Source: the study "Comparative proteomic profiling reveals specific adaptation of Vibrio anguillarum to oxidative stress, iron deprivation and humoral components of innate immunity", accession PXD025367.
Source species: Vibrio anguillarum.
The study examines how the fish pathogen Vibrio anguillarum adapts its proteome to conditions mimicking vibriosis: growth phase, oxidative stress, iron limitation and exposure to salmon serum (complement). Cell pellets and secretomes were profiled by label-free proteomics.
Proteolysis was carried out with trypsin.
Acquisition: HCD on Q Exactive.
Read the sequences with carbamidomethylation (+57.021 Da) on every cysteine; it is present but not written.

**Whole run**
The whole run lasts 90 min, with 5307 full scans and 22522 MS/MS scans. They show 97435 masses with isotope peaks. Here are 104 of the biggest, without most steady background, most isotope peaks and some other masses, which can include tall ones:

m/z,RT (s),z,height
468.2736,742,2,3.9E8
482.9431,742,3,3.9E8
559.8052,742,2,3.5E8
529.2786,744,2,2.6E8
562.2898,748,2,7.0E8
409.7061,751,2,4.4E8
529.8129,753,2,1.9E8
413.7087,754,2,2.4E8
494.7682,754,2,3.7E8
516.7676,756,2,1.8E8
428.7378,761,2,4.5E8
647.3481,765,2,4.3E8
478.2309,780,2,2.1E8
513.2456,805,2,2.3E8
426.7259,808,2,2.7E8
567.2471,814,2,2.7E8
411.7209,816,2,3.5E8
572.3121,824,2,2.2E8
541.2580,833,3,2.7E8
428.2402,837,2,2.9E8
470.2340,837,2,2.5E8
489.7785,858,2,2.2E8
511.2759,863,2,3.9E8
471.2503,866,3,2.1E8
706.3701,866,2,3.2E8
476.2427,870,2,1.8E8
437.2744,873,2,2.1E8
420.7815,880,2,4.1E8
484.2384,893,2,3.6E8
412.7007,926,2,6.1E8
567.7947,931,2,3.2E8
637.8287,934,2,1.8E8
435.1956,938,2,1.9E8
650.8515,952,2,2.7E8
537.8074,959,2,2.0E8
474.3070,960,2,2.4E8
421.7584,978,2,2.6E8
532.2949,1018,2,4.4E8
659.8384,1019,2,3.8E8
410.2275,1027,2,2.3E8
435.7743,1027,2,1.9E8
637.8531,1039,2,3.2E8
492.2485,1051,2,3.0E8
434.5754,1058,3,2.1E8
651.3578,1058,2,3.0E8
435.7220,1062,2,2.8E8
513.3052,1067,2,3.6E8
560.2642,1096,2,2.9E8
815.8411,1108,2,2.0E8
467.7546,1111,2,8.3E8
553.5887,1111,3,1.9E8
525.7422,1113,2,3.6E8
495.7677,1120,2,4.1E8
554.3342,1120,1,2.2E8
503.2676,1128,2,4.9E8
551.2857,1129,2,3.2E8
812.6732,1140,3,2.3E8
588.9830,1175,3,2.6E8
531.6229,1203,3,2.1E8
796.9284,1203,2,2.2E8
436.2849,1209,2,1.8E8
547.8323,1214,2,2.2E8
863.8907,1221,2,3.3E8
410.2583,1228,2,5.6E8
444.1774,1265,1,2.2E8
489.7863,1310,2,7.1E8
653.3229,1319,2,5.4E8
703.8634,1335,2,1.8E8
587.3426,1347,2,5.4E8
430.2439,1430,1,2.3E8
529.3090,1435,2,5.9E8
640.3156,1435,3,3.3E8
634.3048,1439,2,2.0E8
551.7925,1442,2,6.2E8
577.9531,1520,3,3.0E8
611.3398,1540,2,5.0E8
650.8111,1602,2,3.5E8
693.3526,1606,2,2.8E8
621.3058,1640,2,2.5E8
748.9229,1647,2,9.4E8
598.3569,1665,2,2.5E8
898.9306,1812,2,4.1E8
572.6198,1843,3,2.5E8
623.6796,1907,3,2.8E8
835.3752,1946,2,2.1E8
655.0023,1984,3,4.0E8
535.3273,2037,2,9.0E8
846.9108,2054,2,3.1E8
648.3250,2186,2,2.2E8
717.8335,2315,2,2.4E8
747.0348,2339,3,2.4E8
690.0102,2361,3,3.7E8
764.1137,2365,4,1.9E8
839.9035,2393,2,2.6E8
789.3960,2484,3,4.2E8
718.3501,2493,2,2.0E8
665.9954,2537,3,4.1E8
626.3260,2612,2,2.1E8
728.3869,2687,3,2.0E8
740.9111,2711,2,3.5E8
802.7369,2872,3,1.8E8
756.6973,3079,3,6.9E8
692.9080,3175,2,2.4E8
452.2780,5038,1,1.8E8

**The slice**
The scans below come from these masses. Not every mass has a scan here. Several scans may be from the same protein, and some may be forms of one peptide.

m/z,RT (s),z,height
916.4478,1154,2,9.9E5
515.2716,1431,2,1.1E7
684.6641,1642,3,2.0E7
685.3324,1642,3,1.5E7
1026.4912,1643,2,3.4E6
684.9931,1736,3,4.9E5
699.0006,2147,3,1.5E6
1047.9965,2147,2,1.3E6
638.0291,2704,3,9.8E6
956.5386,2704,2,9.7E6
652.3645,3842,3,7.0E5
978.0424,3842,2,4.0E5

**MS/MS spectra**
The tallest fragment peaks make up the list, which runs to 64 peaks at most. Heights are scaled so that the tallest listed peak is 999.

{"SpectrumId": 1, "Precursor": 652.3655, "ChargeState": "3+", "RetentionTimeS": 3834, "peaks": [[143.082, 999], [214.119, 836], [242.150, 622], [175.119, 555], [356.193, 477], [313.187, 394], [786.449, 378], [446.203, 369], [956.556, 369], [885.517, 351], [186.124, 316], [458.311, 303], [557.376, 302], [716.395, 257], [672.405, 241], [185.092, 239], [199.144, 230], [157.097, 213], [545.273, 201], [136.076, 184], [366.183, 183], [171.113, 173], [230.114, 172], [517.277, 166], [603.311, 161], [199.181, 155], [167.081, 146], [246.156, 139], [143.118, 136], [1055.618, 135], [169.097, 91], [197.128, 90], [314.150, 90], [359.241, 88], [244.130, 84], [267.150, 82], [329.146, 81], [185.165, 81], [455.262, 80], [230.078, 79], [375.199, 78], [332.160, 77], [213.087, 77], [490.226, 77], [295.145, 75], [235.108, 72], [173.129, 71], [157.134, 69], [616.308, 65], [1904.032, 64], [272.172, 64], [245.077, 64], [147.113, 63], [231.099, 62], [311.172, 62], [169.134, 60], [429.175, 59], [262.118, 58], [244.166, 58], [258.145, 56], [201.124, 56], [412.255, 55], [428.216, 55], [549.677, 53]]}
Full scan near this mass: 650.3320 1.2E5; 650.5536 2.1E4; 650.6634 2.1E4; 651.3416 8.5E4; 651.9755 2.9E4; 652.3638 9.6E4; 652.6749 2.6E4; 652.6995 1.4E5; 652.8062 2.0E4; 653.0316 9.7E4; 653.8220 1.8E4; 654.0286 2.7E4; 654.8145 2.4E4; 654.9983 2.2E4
Candidate sequences: {"[+43.0058]-VVNVPSFNVAVNDVVAIR": 0.85}
Fragment annotation: b1 (143.082); int. VA-CO (143.118); int. PS-CO (157.097); int. PS-H2O (167.081); int. VP-CO (169.134); int. VA (171.113); y1 (175.119); int. PS (185.092); int. VN-CO (186.124); int. VP (197.128); int. VV (199.144); int. VN (214.119); int. ND (230.078); int. SF (235.108); b2 (242.150); int. FN (262.118); int. NVP (311.172); int. VNV (313.187); int. PSF-H2O (314.150); int. VND (329.146); int. PSF (332.160); b3 (356.193); y3 (359.241); int. VNDV (428.216); int. PSFN (446.203); b4 (455.262); y4 (458.311); int. PSFNV (545.273); y5 (557.376); int. PSFNVA (616.308); y6 (672.405); y7 (786.449); y8 (885.517); y9 (956.556); y10 (1055.618)

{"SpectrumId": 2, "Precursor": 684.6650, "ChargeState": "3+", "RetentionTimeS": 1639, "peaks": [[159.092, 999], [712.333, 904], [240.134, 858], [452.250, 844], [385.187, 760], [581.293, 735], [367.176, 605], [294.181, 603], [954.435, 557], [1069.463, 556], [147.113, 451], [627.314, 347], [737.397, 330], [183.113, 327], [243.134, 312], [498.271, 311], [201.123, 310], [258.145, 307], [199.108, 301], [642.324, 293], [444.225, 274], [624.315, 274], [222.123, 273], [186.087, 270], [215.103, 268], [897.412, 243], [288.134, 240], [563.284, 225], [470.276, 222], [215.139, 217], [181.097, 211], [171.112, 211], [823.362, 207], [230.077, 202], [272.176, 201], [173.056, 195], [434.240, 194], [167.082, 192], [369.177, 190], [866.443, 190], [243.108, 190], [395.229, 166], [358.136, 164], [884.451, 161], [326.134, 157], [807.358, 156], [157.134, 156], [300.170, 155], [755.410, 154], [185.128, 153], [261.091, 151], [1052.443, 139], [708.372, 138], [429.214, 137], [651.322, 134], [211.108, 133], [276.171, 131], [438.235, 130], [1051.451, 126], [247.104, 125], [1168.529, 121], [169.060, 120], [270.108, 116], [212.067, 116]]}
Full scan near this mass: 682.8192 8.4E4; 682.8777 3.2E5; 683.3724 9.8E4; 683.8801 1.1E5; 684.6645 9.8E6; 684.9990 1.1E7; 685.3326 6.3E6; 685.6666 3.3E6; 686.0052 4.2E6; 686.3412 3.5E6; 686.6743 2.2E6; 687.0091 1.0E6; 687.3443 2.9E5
Candidate sequences: {"EKPTWIEVDGGQMEGTFK": 0.99}
Fragment annotation: y1 (147.113); imm. W (159.092); int. PT-CO (171.112); int. DG (173.056); int. PT-H2O (181.097); int. GQ (186.087); int. PT (199.108); int. VD (215.103); int. IE-CO (215.139); int. DGG (230.077); b2-H2O (240.134); int. GGQ (243.108); int. IE (243.134); b2 (258.145); int. ME (261.091); int. WI-CO (272.176); y2-H2O (276.171); int. TW (288.134); y2 (294.181); int. WI (300.170); int. DGGQ (358.136); int. PTW-H2O (367.176); int. PTW (385.187); y3 (395.229); int. WIE (429.214); y4-H2O (434.240); b4-H2O (438.235); y4 (452.250); int. PTWI (498.271); y5-H2O (563.284); y5 (581.293); b5-H2O (624.315); int. PTWIE (627.314); b5 (642.324); y6 (712.333); b6-H2O (737.397); b6 (755.410); y7-NH3 (823.362); b7-H2O (866.443); b7 (884.451); y8 (897.412); y9 (954.435); y10-H2O (1051.451); y10-NH3 (1052.443); y10 (1069.463); y11 (1168.529)

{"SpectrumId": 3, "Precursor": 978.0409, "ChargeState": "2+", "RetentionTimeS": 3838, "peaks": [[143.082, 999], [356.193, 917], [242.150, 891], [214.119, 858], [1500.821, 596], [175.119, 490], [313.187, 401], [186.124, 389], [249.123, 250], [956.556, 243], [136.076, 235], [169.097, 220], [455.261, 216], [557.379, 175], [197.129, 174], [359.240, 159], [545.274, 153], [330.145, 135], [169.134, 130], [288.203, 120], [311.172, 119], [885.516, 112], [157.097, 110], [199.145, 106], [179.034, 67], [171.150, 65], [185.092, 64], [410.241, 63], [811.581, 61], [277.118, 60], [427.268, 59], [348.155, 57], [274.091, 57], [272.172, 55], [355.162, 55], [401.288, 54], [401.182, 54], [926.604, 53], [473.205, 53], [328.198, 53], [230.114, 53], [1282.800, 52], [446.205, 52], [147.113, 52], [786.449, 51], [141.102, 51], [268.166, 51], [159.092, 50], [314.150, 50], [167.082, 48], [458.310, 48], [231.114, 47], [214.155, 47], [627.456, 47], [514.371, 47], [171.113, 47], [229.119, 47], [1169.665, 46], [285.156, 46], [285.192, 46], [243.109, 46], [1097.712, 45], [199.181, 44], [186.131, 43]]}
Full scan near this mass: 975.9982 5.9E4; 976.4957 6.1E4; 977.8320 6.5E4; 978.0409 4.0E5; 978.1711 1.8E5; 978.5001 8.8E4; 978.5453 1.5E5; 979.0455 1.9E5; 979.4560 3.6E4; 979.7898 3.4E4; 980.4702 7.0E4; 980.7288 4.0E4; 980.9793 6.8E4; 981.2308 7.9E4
The same neutral mass as scan 1, in a different charge state and at about the same time. Recurring here: scan 1's b4, y1, y3, y4, y5, y7, y8 and y9.
Candidate sequences: {"[+43.0058]-VVNVPSFNVAVNDVVAIR": 0.90}
Fragment annotation: b1 (143.082); int. PS-CO (157.097); int. PS-H2O (167.082); int. VP-CO (169.134); int. VA (171.113); int. VV-CO (171.150); y1 (175.119); int. PS (185.092); int. VN-CO (186.124); int. VP (197.129); int. VV (199.145); int. VN (214.119); a2 (214.155); b2 (242.150); int. NVA (285.156); y2 (288.203); int. NVP (311.172); int. VNV (313.187); a3 (328.198); b3 (356.193); y3 (359.240); int. VNVP (410.241); a4 (427.268); int. PSFN (446.205); b4 (455.261); y4 (458.310); int. PSFNV (545.274); y5 (557.379); y7 (786.449); y8 (885.516); y9 (956.556); y11 (1169.665); y14 (1500.821)

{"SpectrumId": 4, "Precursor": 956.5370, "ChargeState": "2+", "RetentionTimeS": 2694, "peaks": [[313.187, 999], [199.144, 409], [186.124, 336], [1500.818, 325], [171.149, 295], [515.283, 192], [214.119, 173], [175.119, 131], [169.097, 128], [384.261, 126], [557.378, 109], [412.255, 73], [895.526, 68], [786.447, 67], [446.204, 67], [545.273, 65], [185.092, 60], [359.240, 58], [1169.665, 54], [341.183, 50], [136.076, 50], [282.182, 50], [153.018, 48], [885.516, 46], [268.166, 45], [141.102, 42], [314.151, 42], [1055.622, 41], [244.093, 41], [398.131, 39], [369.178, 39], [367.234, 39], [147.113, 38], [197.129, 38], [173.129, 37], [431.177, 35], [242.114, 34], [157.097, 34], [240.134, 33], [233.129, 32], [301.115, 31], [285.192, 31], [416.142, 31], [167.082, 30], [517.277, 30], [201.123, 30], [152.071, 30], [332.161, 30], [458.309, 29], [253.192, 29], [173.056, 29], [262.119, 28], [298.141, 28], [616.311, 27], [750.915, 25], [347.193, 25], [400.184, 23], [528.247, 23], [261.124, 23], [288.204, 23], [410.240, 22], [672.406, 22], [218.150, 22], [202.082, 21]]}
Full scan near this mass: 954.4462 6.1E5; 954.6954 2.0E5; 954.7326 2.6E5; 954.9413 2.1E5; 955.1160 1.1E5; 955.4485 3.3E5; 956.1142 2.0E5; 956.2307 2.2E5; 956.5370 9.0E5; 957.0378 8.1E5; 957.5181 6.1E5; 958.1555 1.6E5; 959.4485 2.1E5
Relative to scan 3, this peptide measures about 43.01 Da lighter. Shared peaks include scan 3's y2, y3, y4, y5, y7, y8, y11 and y14. Moved by the same mass: scan 3's b2 to 199.144, b3 to 313.187, b4 to 412.255.
Candidate sequences: {"VVNVPSFNVAVNDVVAIR": 0.99}
Fragment annotation: int. PS-CO (157.097); int. PS-H2O (167.082); a2 (171.149); y1 (175.119); int. PS (185.092); int. VN-CO (186.124); int. VP (197.129); b2 (199.144); int. VN (214.119); int. FN (262.119); a3 (285.192); y2 (288.204); b3 (313.187); int. PSF-H2O (314.151); int. PSF (332.161); y3 (359.240); a4 (384.261); int. AVND (400.184); int. VNVP (410.240); b4 (412.255); int. PSFN (446.204); y4 (458.309); int. PSFNV (545.273); y5 (557.378); int. PSFNVA (616.311); y6 (672.406); y14^2 (750.915); y7 (786.447); y8 (885.516); y10 (1055.622); y11 (1169.665); y14 (1500.818)

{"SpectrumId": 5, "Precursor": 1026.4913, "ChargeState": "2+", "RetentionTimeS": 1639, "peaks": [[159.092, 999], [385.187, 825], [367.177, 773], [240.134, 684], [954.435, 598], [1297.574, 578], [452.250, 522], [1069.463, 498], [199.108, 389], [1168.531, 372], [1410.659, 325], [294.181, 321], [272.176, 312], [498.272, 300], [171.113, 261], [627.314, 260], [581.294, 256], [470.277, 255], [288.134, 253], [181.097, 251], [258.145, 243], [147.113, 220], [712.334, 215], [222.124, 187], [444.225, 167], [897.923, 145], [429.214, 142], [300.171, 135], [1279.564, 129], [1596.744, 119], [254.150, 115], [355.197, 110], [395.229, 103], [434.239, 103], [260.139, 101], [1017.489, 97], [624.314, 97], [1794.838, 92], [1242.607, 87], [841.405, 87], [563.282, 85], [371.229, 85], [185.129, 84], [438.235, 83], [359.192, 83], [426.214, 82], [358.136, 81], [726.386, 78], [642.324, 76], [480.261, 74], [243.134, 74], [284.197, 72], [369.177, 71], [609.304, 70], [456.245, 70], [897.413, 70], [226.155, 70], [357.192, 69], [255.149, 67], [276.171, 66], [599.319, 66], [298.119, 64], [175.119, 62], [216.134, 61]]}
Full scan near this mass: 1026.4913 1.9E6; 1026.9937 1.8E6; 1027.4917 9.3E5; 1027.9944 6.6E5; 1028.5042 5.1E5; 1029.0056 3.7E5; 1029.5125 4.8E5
Same neutral mass as scan 2, at another charge and at about the same time. Shared peaks include scan 2's y3, y4, y5, y6, y8, y9, y10 and y11.
Candidate sequences: {"EKPTWIEVDGGQMEGTFK": 0.99}
Fragment annotation: y1 (147.113); imm. W (159.092); int. PT-CO (171.113); int. PT-H2O (181.097); int. PT (199.108); int. KP (226.155); b2-H2O (240.134); int. IE (243.134); b2 (258.145); int. TW-CO (260.139); int. WI-CO (272.176); y2-H2O (276.171); int. TW (288.134); y2 (294.181); int. WI (300.171); b3 (355.197); int. DGGQ (358.136); int. PTW-H2O (367.177); int. PTW (385.187); y3 (395.229); int. WIE (429.214); y4-H2O (434.239); b4-H2O (438.235); y4 (452.250); b4 (456.245); int. PTWI (498.272); y5-H2O (563.282); y5 (581.294); b5-H2O (624.314); int. PTWIE (627.314); b5 (642.324); y6 (712.334); int. PTWIEV (726.386); y8 (897.413); y16^2 (897.923); y9 (954.435); parent-H2O^2 (1017.489); y10 (1069.463); y11 (1168.531); y12-H2O (1279.564); y12 (1297.574); y13 (1410.659); y14 (1596.744); y16 (1794.838)

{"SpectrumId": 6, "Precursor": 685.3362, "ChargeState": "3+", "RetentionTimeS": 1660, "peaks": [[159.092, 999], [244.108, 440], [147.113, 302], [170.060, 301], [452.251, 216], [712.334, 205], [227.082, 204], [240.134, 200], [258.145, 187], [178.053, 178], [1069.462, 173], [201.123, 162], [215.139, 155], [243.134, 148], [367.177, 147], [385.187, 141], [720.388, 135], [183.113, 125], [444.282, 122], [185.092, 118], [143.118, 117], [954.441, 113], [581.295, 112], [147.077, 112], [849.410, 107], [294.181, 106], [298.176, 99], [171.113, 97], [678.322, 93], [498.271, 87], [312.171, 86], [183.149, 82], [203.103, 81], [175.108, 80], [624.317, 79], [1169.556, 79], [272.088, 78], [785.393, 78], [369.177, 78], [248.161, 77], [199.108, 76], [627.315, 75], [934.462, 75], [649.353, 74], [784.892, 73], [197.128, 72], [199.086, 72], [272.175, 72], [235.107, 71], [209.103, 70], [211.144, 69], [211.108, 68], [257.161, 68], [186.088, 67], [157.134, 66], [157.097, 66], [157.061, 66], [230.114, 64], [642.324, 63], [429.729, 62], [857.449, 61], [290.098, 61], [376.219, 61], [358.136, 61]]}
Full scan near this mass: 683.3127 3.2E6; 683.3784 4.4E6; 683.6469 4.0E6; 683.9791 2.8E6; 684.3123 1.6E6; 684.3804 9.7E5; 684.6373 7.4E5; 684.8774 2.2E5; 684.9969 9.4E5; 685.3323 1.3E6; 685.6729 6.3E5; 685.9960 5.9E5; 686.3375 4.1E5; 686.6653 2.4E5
Candidate sequences: {"EKPTWIEVDGGQMEGTFK with an M+2 precursor": 0.99}
Fragment annotation: y1 (147.113); imm. W (159.092); b2-H2O (240.134); b2 (258.145); y2 (294.181); int. DGGQ (358.136); int. PTW-H2O (367.177); int. PTW (385.187); y4 (452.251); int. PTWI (498.271); y5 (581.295); b5-H2O (624.317); int. PTWIE (627.315); b5 (642.324); y6 (712.334); y9 (954.441); y10 (1069.462)

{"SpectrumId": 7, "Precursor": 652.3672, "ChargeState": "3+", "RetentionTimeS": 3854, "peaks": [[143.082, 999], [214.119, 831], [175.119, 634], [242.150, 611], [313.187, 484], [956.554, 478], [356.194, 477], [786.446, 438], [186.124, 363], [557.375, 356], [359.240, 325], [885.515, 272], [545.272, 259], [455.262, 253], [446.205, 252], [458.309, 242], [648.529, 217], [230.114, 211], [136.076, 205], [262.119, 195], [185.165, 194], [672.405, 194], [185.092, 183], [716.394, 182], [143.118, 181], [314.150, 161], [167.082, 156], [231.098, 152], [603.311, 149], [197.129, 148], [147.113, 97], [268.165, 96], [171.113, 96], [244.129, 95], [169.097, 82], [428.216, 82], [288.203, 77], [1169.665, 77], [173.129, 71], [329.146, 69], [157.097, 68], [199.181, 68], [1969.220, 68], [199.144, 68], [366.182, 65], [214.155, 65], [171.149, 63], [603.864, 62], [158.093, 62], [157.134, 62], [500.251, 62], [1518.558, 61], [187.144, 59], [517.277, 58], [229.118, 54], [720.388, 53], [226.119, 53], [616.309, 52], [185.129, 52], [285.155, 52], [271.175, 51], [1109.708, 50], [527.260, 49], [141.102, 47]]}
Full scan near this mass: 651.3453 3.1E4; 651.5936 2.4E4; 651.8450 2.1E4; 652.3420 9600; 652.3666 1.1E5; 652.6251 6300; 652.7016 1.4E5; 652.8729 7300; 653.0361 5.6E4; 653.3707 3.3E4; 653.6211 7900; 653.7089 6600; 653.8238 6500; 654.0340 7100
Same precursor as scan 1 and at about the same time. Recurring here: scan 1's y1, y3, y4, y5, y6, y7, y8 and y9.
Candidate sequences: {"[+43.0058]-VVNVPSFNVAVNDVVAIR": 0.90}
Fragment annotation: b1 (143.082); int. VA-CO (143.118); int. PS-CO (157.097); int. AI-CO (157.134); y1-NH3 (158.093); int. PS-H2O (167.082); int. VA (171.113); int. VV-CO (171.149); y1 (175.119); int. PS (185.092); int. AI (185.129); int. VN-CO (186.124); int. VP (197.129); int. VV (199.144); int. VN (214.119); a2 (214.155); b2 (242.150); int. FN (262.119); y2-NH3 (271.175); int. NVA (285.155); y2 (288.203); int. VNV (313.187); int. VND (329.146); b3 (356.194); y3 (359.240); int. VNDV (428.216); int. PSFN (446.205); b4 (455.262); y4 (458.309); int. PSFNV (545.272); y5 (557.375); int. PSFNVA (616.309); y6 (672.405); y7 (786.446); y8 (885.515); y9 (956.554); y11 (1169.665)

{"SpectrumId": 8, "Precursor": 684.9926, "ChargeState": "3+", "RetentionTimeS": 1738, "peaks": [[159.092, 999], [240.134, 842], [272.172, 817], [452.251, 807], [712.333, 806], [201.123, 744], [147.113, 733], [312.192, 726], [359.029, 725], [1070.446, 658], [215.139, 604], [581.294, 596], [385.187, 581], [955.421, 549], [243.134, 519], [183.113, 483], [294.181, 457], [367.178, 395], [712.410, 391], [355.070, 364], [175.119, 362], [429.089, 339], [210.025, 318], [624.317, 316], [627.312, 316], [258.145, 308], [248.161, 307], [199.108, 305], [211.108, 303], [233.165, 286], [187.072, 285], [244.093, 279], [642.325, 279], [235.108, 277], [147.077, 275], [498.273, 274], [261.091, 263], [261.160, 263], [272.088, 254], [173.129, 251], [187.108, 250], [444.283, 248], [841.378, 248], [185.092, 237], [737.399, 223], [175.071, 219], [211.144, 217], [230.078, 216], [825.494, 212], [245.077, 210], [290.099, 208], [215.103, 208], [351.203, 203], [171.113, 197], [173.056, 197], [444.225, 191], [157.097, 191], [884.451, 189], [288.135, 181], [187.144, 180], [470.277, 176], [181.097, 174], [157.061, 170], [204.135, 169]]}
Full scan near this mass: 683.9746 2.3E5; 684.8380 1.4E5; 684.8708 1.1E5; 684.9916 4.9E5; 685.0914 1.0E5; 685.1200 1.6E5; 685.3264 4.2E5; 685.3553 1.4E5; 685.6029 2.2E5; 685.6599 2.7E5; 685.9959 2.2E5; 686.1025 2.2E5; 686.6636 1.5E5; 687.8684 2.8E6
Relative to scan 2, the neutral mass is about 0.98 Da heavier. Shared peaks include that scan's b2, b5, b7, y1, y2, y4, y5 and y6. Moved by the same mass: that scan's y9 to 955.421, y10 to 1070.446.
Candidate sequences: {"EKPTWIEVDGGQ[+0.9840]MEGTFK": 0.98}
Fragment annotation: y1 (147.113); imm. W (159.092); int. DGG (230.078); b2-H2O (240.134); int. GGQ[+0.9840] (244.093); b2 (258.145); y2 (294.181); int. PTW-H2O (367.178); int. PTW (385.187); y4 (452.251); int. PTWI (498.273); y5 (581.294); b5-H2O (624.317); int. PTWIE (627.312); b5 (642.325); y6 (712.333); b6-H2O (737.399); y7 (841.378); b7 (884.451); y9 (955.421); y10 (1070.446)

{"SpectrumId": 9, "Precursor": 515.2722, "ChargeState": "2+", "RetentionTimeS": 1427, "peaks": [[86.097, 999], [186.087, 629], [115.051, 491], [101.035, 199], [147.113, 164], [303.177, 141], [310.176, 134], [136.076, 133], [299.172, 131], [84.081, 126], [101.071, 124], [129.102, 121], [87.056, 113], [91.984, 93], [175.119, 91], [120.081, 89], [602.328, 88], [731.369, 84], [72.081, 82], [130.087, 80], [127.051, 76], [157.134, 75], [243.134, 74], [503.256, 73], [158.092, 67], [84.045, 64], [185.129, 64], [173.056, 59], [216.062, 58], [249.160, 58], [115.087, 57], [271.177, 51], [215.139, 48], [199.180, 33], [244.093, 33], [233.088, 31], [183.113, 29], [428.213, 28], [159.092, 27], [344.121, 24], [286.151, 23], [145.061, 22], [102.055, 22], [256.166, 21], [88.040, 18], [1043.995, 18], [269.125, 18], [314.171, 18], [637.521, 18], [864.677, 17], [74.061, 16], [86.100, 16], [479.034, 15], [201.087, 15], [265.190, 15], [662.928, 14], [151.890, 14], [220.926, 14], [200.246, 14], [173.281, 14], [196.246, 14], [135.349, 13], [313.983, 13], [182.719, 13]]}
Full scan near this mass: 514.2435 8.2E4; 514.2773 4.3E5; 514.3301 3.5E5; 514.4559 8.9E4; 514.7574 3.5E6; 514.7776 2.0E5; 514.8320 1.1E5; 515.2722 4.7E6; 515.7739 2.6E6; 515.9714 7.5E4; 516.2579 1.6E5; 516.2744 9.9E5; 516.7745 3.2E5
Candidate sequences: {"[+43.0058]-AALEVAEQR": 0.85}
Fragment annotation: imm. V (72.081); imm. E-H2O (84.045); imm. L/I (86.097); a1 (87.056); imm. Q (101.071); imm. E (102.055); b1 (115.051); int. AL-CO (157.134); a2 (158.092); y1 (175.119); int. AL (185.129); b2 (186.087); int. AE (201.087); int. LE-CO (215.139); int. LE (243.134); a3 (271.177); y2-NH3 (286.151); b3 (299.172); y2 (303.177); int. ALE (314.171); b4 (428.213); y4 (503.256); y5 (602.328); y6 (731.369)

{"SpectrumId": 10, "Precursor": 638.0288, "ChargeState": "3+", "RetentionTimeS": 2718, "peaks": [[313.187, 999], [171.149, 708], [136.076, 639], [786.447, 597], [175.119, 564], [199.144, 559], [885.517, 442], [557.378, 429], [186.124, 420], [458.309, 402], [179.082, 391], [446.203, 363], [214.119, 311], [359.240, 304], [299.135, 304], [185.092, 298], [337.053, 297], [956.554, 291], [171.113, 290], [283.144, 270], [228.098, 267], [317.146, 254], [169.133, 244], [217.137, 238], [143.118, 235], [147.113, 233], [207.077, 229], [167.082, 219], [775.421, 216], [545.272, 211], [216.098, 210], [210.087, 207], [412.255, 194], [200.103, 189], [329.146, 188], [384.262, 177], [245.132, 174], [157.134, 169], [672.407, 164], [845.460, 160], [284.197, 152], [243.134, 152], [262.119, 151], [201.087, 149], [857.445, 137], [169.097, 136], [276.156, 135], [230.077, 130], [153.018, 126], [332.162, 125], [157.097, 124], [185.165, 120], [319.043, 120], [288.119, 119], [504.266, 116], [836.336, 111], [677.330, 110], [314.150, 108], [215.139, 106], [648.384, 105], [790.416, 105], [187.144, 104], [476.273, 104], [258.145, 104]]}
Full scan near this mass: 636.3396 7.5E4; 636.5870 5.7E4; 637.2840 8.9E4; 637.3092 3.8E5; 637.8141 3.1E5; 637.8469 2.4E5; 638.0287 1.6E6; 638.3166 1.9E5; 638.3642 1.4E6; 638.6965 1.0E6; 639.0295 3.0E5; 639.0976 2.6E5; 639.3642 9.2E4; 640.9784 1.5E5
Same neutral mass as scan 4, at another charge and at about the same time. The peaks in common include scan 4's b4, y1, y3, y4, y5, y6, y7 and y8.
Candidate sequences: {"VVNVPSFNVAVNDVVAIR": 0.99}
Fragment annotation: a2 (171.149); y1 (175.119); b2 (199.144); int. VAI (284.197); b3 (313.187); int. PSF-H2O (314.150); int. VND (329.146); int. PSF (332.162); y3 (359.240); a4 (384.262); b4 (412.255); int. PSFN (446.203); y4 (458.309); int. PSFNV (545.272); y5 (557.378); y6 (672.407); y7 (786.447); b8 (857.445); y8 (885.517); y9 (956.554)

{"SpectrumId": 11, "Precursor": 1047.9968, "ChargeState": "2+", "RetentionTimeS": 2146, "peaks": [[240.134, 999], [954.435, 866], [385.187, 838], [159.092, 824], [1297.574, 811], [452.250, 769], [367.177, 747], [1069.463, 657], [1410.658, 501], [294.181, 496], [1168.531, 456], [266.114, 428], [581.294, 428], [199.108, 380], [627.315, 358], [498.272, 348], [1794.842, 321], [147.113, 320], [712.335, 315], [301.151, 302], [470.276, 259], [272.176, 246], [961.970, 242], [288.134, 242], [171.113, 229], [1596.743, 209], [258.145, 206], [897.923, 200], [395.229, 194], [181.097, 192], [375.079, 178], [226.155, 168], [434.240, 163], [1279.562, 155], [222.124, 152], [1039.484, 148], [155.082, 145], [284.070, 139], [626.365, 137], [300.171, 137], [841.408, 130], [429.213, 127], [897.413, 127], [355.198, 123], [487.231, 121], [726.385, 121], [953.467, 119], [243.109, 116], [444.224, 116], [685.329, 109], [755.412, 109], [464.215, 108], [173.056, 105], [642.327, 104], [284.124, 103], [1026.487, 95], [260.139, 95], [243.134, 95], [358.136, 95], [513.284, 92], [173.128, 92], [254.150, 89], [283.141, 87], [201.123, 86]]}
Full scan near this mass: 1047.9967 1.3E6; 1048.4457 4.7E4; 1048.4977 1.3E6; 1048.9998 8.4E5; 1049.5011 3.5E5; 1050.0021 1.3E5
Relative to scan 2, the neutral mass is about 43.01 Da heavier. Recurring here: scan 2's y3, y4, y5, y6, y8, y9, y10 and y11. Moved by the same mass: scan 2's b2 to 301.151, b5 to 685.329.
Candidate sequences: {"[+43.0058]-EKPTWIEVDGGQMEGTFK": 0.85}
Fragment annotation: y1 (147.113); imm. W (159.092); int. PT-CO (171.113); b1 (173.056); int. PT-H2O (181.097); int. PT (199.108); int. KP (226.155); int. GGQ (243.109); int. IE (243.134); int. TW-CO (260.139); int. WI-CO (272.176); b2-H2O (283.141); b2-NH3 (284.124); int. TW (288.134); y2 (294.181); int. WI (300.171); b2 (301.151); int. DGGQ (358.136); int. PTW-H2O (367.177); int. PTW (385.187); y3 (395.229); int. WIE (429.213); y4-H2O (434.240); y4 (452.250); int. PTWI (498.272); int. KPTW (513.284); y5 (581.294); int. PTWIE (627.315); b5 (685.329); y6 (712.335); int. PTWIEV (726.385); y8 (897.413); y16^2 (897.923); y9 (954.435); y17^2 (961.970); parent-NH3^2 (1039.484); y10 (1069.463); y11 (1168.531); y12-H2O (1279.562); y12 (1297.574); y13 (1410.658); y14 (1596.743); y16 (1794.842)

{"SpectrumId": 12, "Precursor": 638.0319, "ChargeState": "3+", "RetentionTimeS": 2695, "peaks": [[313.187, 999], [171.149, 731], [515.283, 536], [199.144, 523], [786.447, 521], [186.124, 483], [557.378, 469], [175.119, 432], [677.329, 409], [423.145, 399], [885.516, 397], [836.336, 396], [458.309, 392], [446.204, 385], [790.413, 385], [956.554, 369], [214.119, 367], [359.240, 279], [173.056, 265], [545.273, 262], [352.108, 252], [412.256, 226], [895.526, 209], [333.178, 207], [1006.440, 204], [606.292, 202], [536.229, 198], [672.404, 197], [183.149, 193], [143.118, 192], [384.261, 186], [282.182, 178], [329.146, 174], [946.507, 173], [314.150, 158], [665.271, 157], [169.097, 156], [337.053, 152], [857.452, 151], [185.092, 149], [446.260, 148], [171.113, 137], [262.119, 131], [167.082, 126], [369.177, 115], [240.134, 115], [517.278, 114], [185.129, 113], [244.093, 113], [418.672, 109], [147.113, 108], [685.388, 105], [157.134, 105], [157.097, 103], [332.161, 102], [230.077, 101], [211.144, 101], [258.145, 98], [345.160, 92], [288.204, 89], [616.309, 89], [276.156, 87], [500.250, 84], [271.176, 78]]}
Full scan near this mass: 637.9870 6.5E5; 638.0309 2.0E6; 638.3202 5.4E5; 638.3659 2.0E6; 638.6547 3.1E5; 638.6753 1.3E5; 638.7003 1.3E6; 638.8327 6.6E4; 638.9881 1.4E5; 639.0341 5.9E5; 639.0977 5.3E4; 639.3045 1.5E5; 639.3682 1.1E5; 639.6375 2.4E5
The same precursor as scan 10 and at about the same time. Recurring here: that scan's y1, y3, y4, y5, y6, y7, y8 and y9.
Candidate sequences: {"VVNVPSFNVAVNDVVAIR": 0.90}
Fragment annotation: a2 (171.149); y1 (175.119); b2 (199.144); y2-NH3 (271.176); y2 (288.204); b3 (313.187); int. PSF-H2O (314.150); int. VND (329.146); int. PSF (332.161); y3 (359.240); a4 (384.261); b4 (412.256); int. PSFN (446.204); y4 (458.309); int. PSFNV (545.273); y5 (557.378); int. PSFNVA (616.309); y6 (672.404); y7 (786.447); b8 (857.452); y8 (885.516); y9 (956.554)
Looks chimeric with: CAHALENGLGVIACIGEK, charge 3, m/z 637.99; its peaks: y1 (147.113); y2 (276.156); y3 (333.178); y4 (446.260); y5 (606.292); y6 (677.329); y7 (790.413); y9 (946.507)

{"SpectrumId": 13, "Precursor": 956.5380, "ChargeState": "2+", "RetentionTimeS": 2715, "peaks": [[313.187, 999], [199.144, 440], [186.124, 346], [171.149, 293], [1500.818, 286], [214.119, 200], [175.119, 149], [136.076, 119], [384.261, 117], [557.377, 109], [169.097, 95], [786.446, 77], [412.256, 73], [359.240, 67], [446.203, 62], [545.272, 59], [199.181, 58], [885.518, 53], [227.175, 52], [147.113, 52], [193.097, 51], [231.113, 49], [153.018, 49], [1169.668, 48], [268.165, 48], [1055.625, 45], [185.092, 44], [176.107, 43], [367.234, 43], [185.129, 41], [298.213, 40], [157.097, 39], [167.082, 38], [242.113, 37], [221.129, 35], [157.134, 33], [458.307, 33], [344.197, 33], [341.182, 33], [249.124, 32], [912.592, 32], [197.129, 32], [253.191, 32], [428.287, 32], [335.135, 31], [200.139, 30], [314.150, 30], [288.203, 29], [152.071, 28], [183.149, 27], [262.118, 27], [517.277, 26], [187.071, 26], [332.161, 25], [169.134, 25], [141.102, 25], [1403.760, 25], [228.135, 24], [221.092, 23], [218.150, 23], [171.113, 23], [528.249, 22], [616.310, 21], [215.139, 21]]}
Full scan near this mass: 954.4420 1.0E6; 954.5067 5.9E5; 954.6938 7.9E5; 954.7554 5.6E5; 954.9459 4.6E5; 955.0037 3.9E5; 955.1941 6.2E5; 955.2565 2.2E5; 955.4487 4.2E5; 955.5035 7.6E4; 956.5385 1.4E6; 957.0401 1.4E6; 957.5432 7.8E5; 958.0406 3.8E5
Same precursor as scan 4 and at about the same time. Recurring here: that scan's y3, y4, y5, y7, y8, y10, y11 and y14.
Candidate sequences: {"VVNVPSFNVAVNDVVAIR": 0.99}
Fragment annotation: int. PS-CO (157.097); int. AI-CO (157.134); int. PS-H2O (167.082); int. VP-CO (169.134); int. VA (171.113); a2 (171.149); y1 (175.119); int. PS (185.092); int. AI (185.129); int. VN-CO (186.124); int. VP (197.129); b2 (199.144); int. VN (214.119); int. FN (262.118); y2 (288.203); b3 (313.187); int. PSF-H2O (314.150); int. PSF (332.161); y3 (359.240); a4 (384.261); b4 (412.256); int. PSFN (446.203); y4 (458.307); int. PSFNV (545.272); y5 (557.377); int. PSFNVA (616.310); y7 (786.446); y8 (885.518); y10 (1055.625); y11 (1169.668); y13 (1403.760); y14 (1500.818)

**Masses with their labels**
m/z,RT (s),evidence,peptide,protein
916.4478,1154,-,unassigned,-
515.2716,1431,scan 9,[+43.0058]-AALEVAEQR,rpsD
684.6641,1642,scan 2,EKPTWIEVDGGQMEGTFK,rpsD
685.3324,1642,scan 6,EKPTWIEVDGGQMEGTFK with an M+2 precursor,rpsD
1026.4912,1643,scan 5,EKPTWIEVDGGQMEGTFK,rpsD
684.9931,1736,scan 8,EKPTWIEVDGGQ[+0.9840]MEGTFK,rpsD
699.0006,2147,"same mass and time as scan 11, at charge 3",[+43.0058]-EKPTWIEVDGGQMEGTFK,rpsD
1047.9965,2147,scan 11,[+43.0058]-EKPTWIEVDGGQMEGTFK,rpsD
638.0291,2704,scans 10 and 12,VVNVPSFNVAVNDVVAIR,rpsD
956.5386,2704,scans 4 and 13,VVNVPSFNVAVNDVVAIR,rpsD
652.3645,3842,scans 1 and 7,[+43.0058]-VVNVPSFNVAVNDVVAIR,rpsD
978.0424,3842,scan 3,[+43.0058]-VVNVPSFNVAVNDVVAIR,rpsD

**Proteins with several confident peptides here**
- Scans 1, 2, 3, 4, 5, 6, 7, 8, 9, 10, 11, 12 and 13: 3 peptides of Small ribosomal subunit protein uS4 (rpsD, A0A191W6K0). These scans cover residues 129-146 and 157-183 of its 206 residues.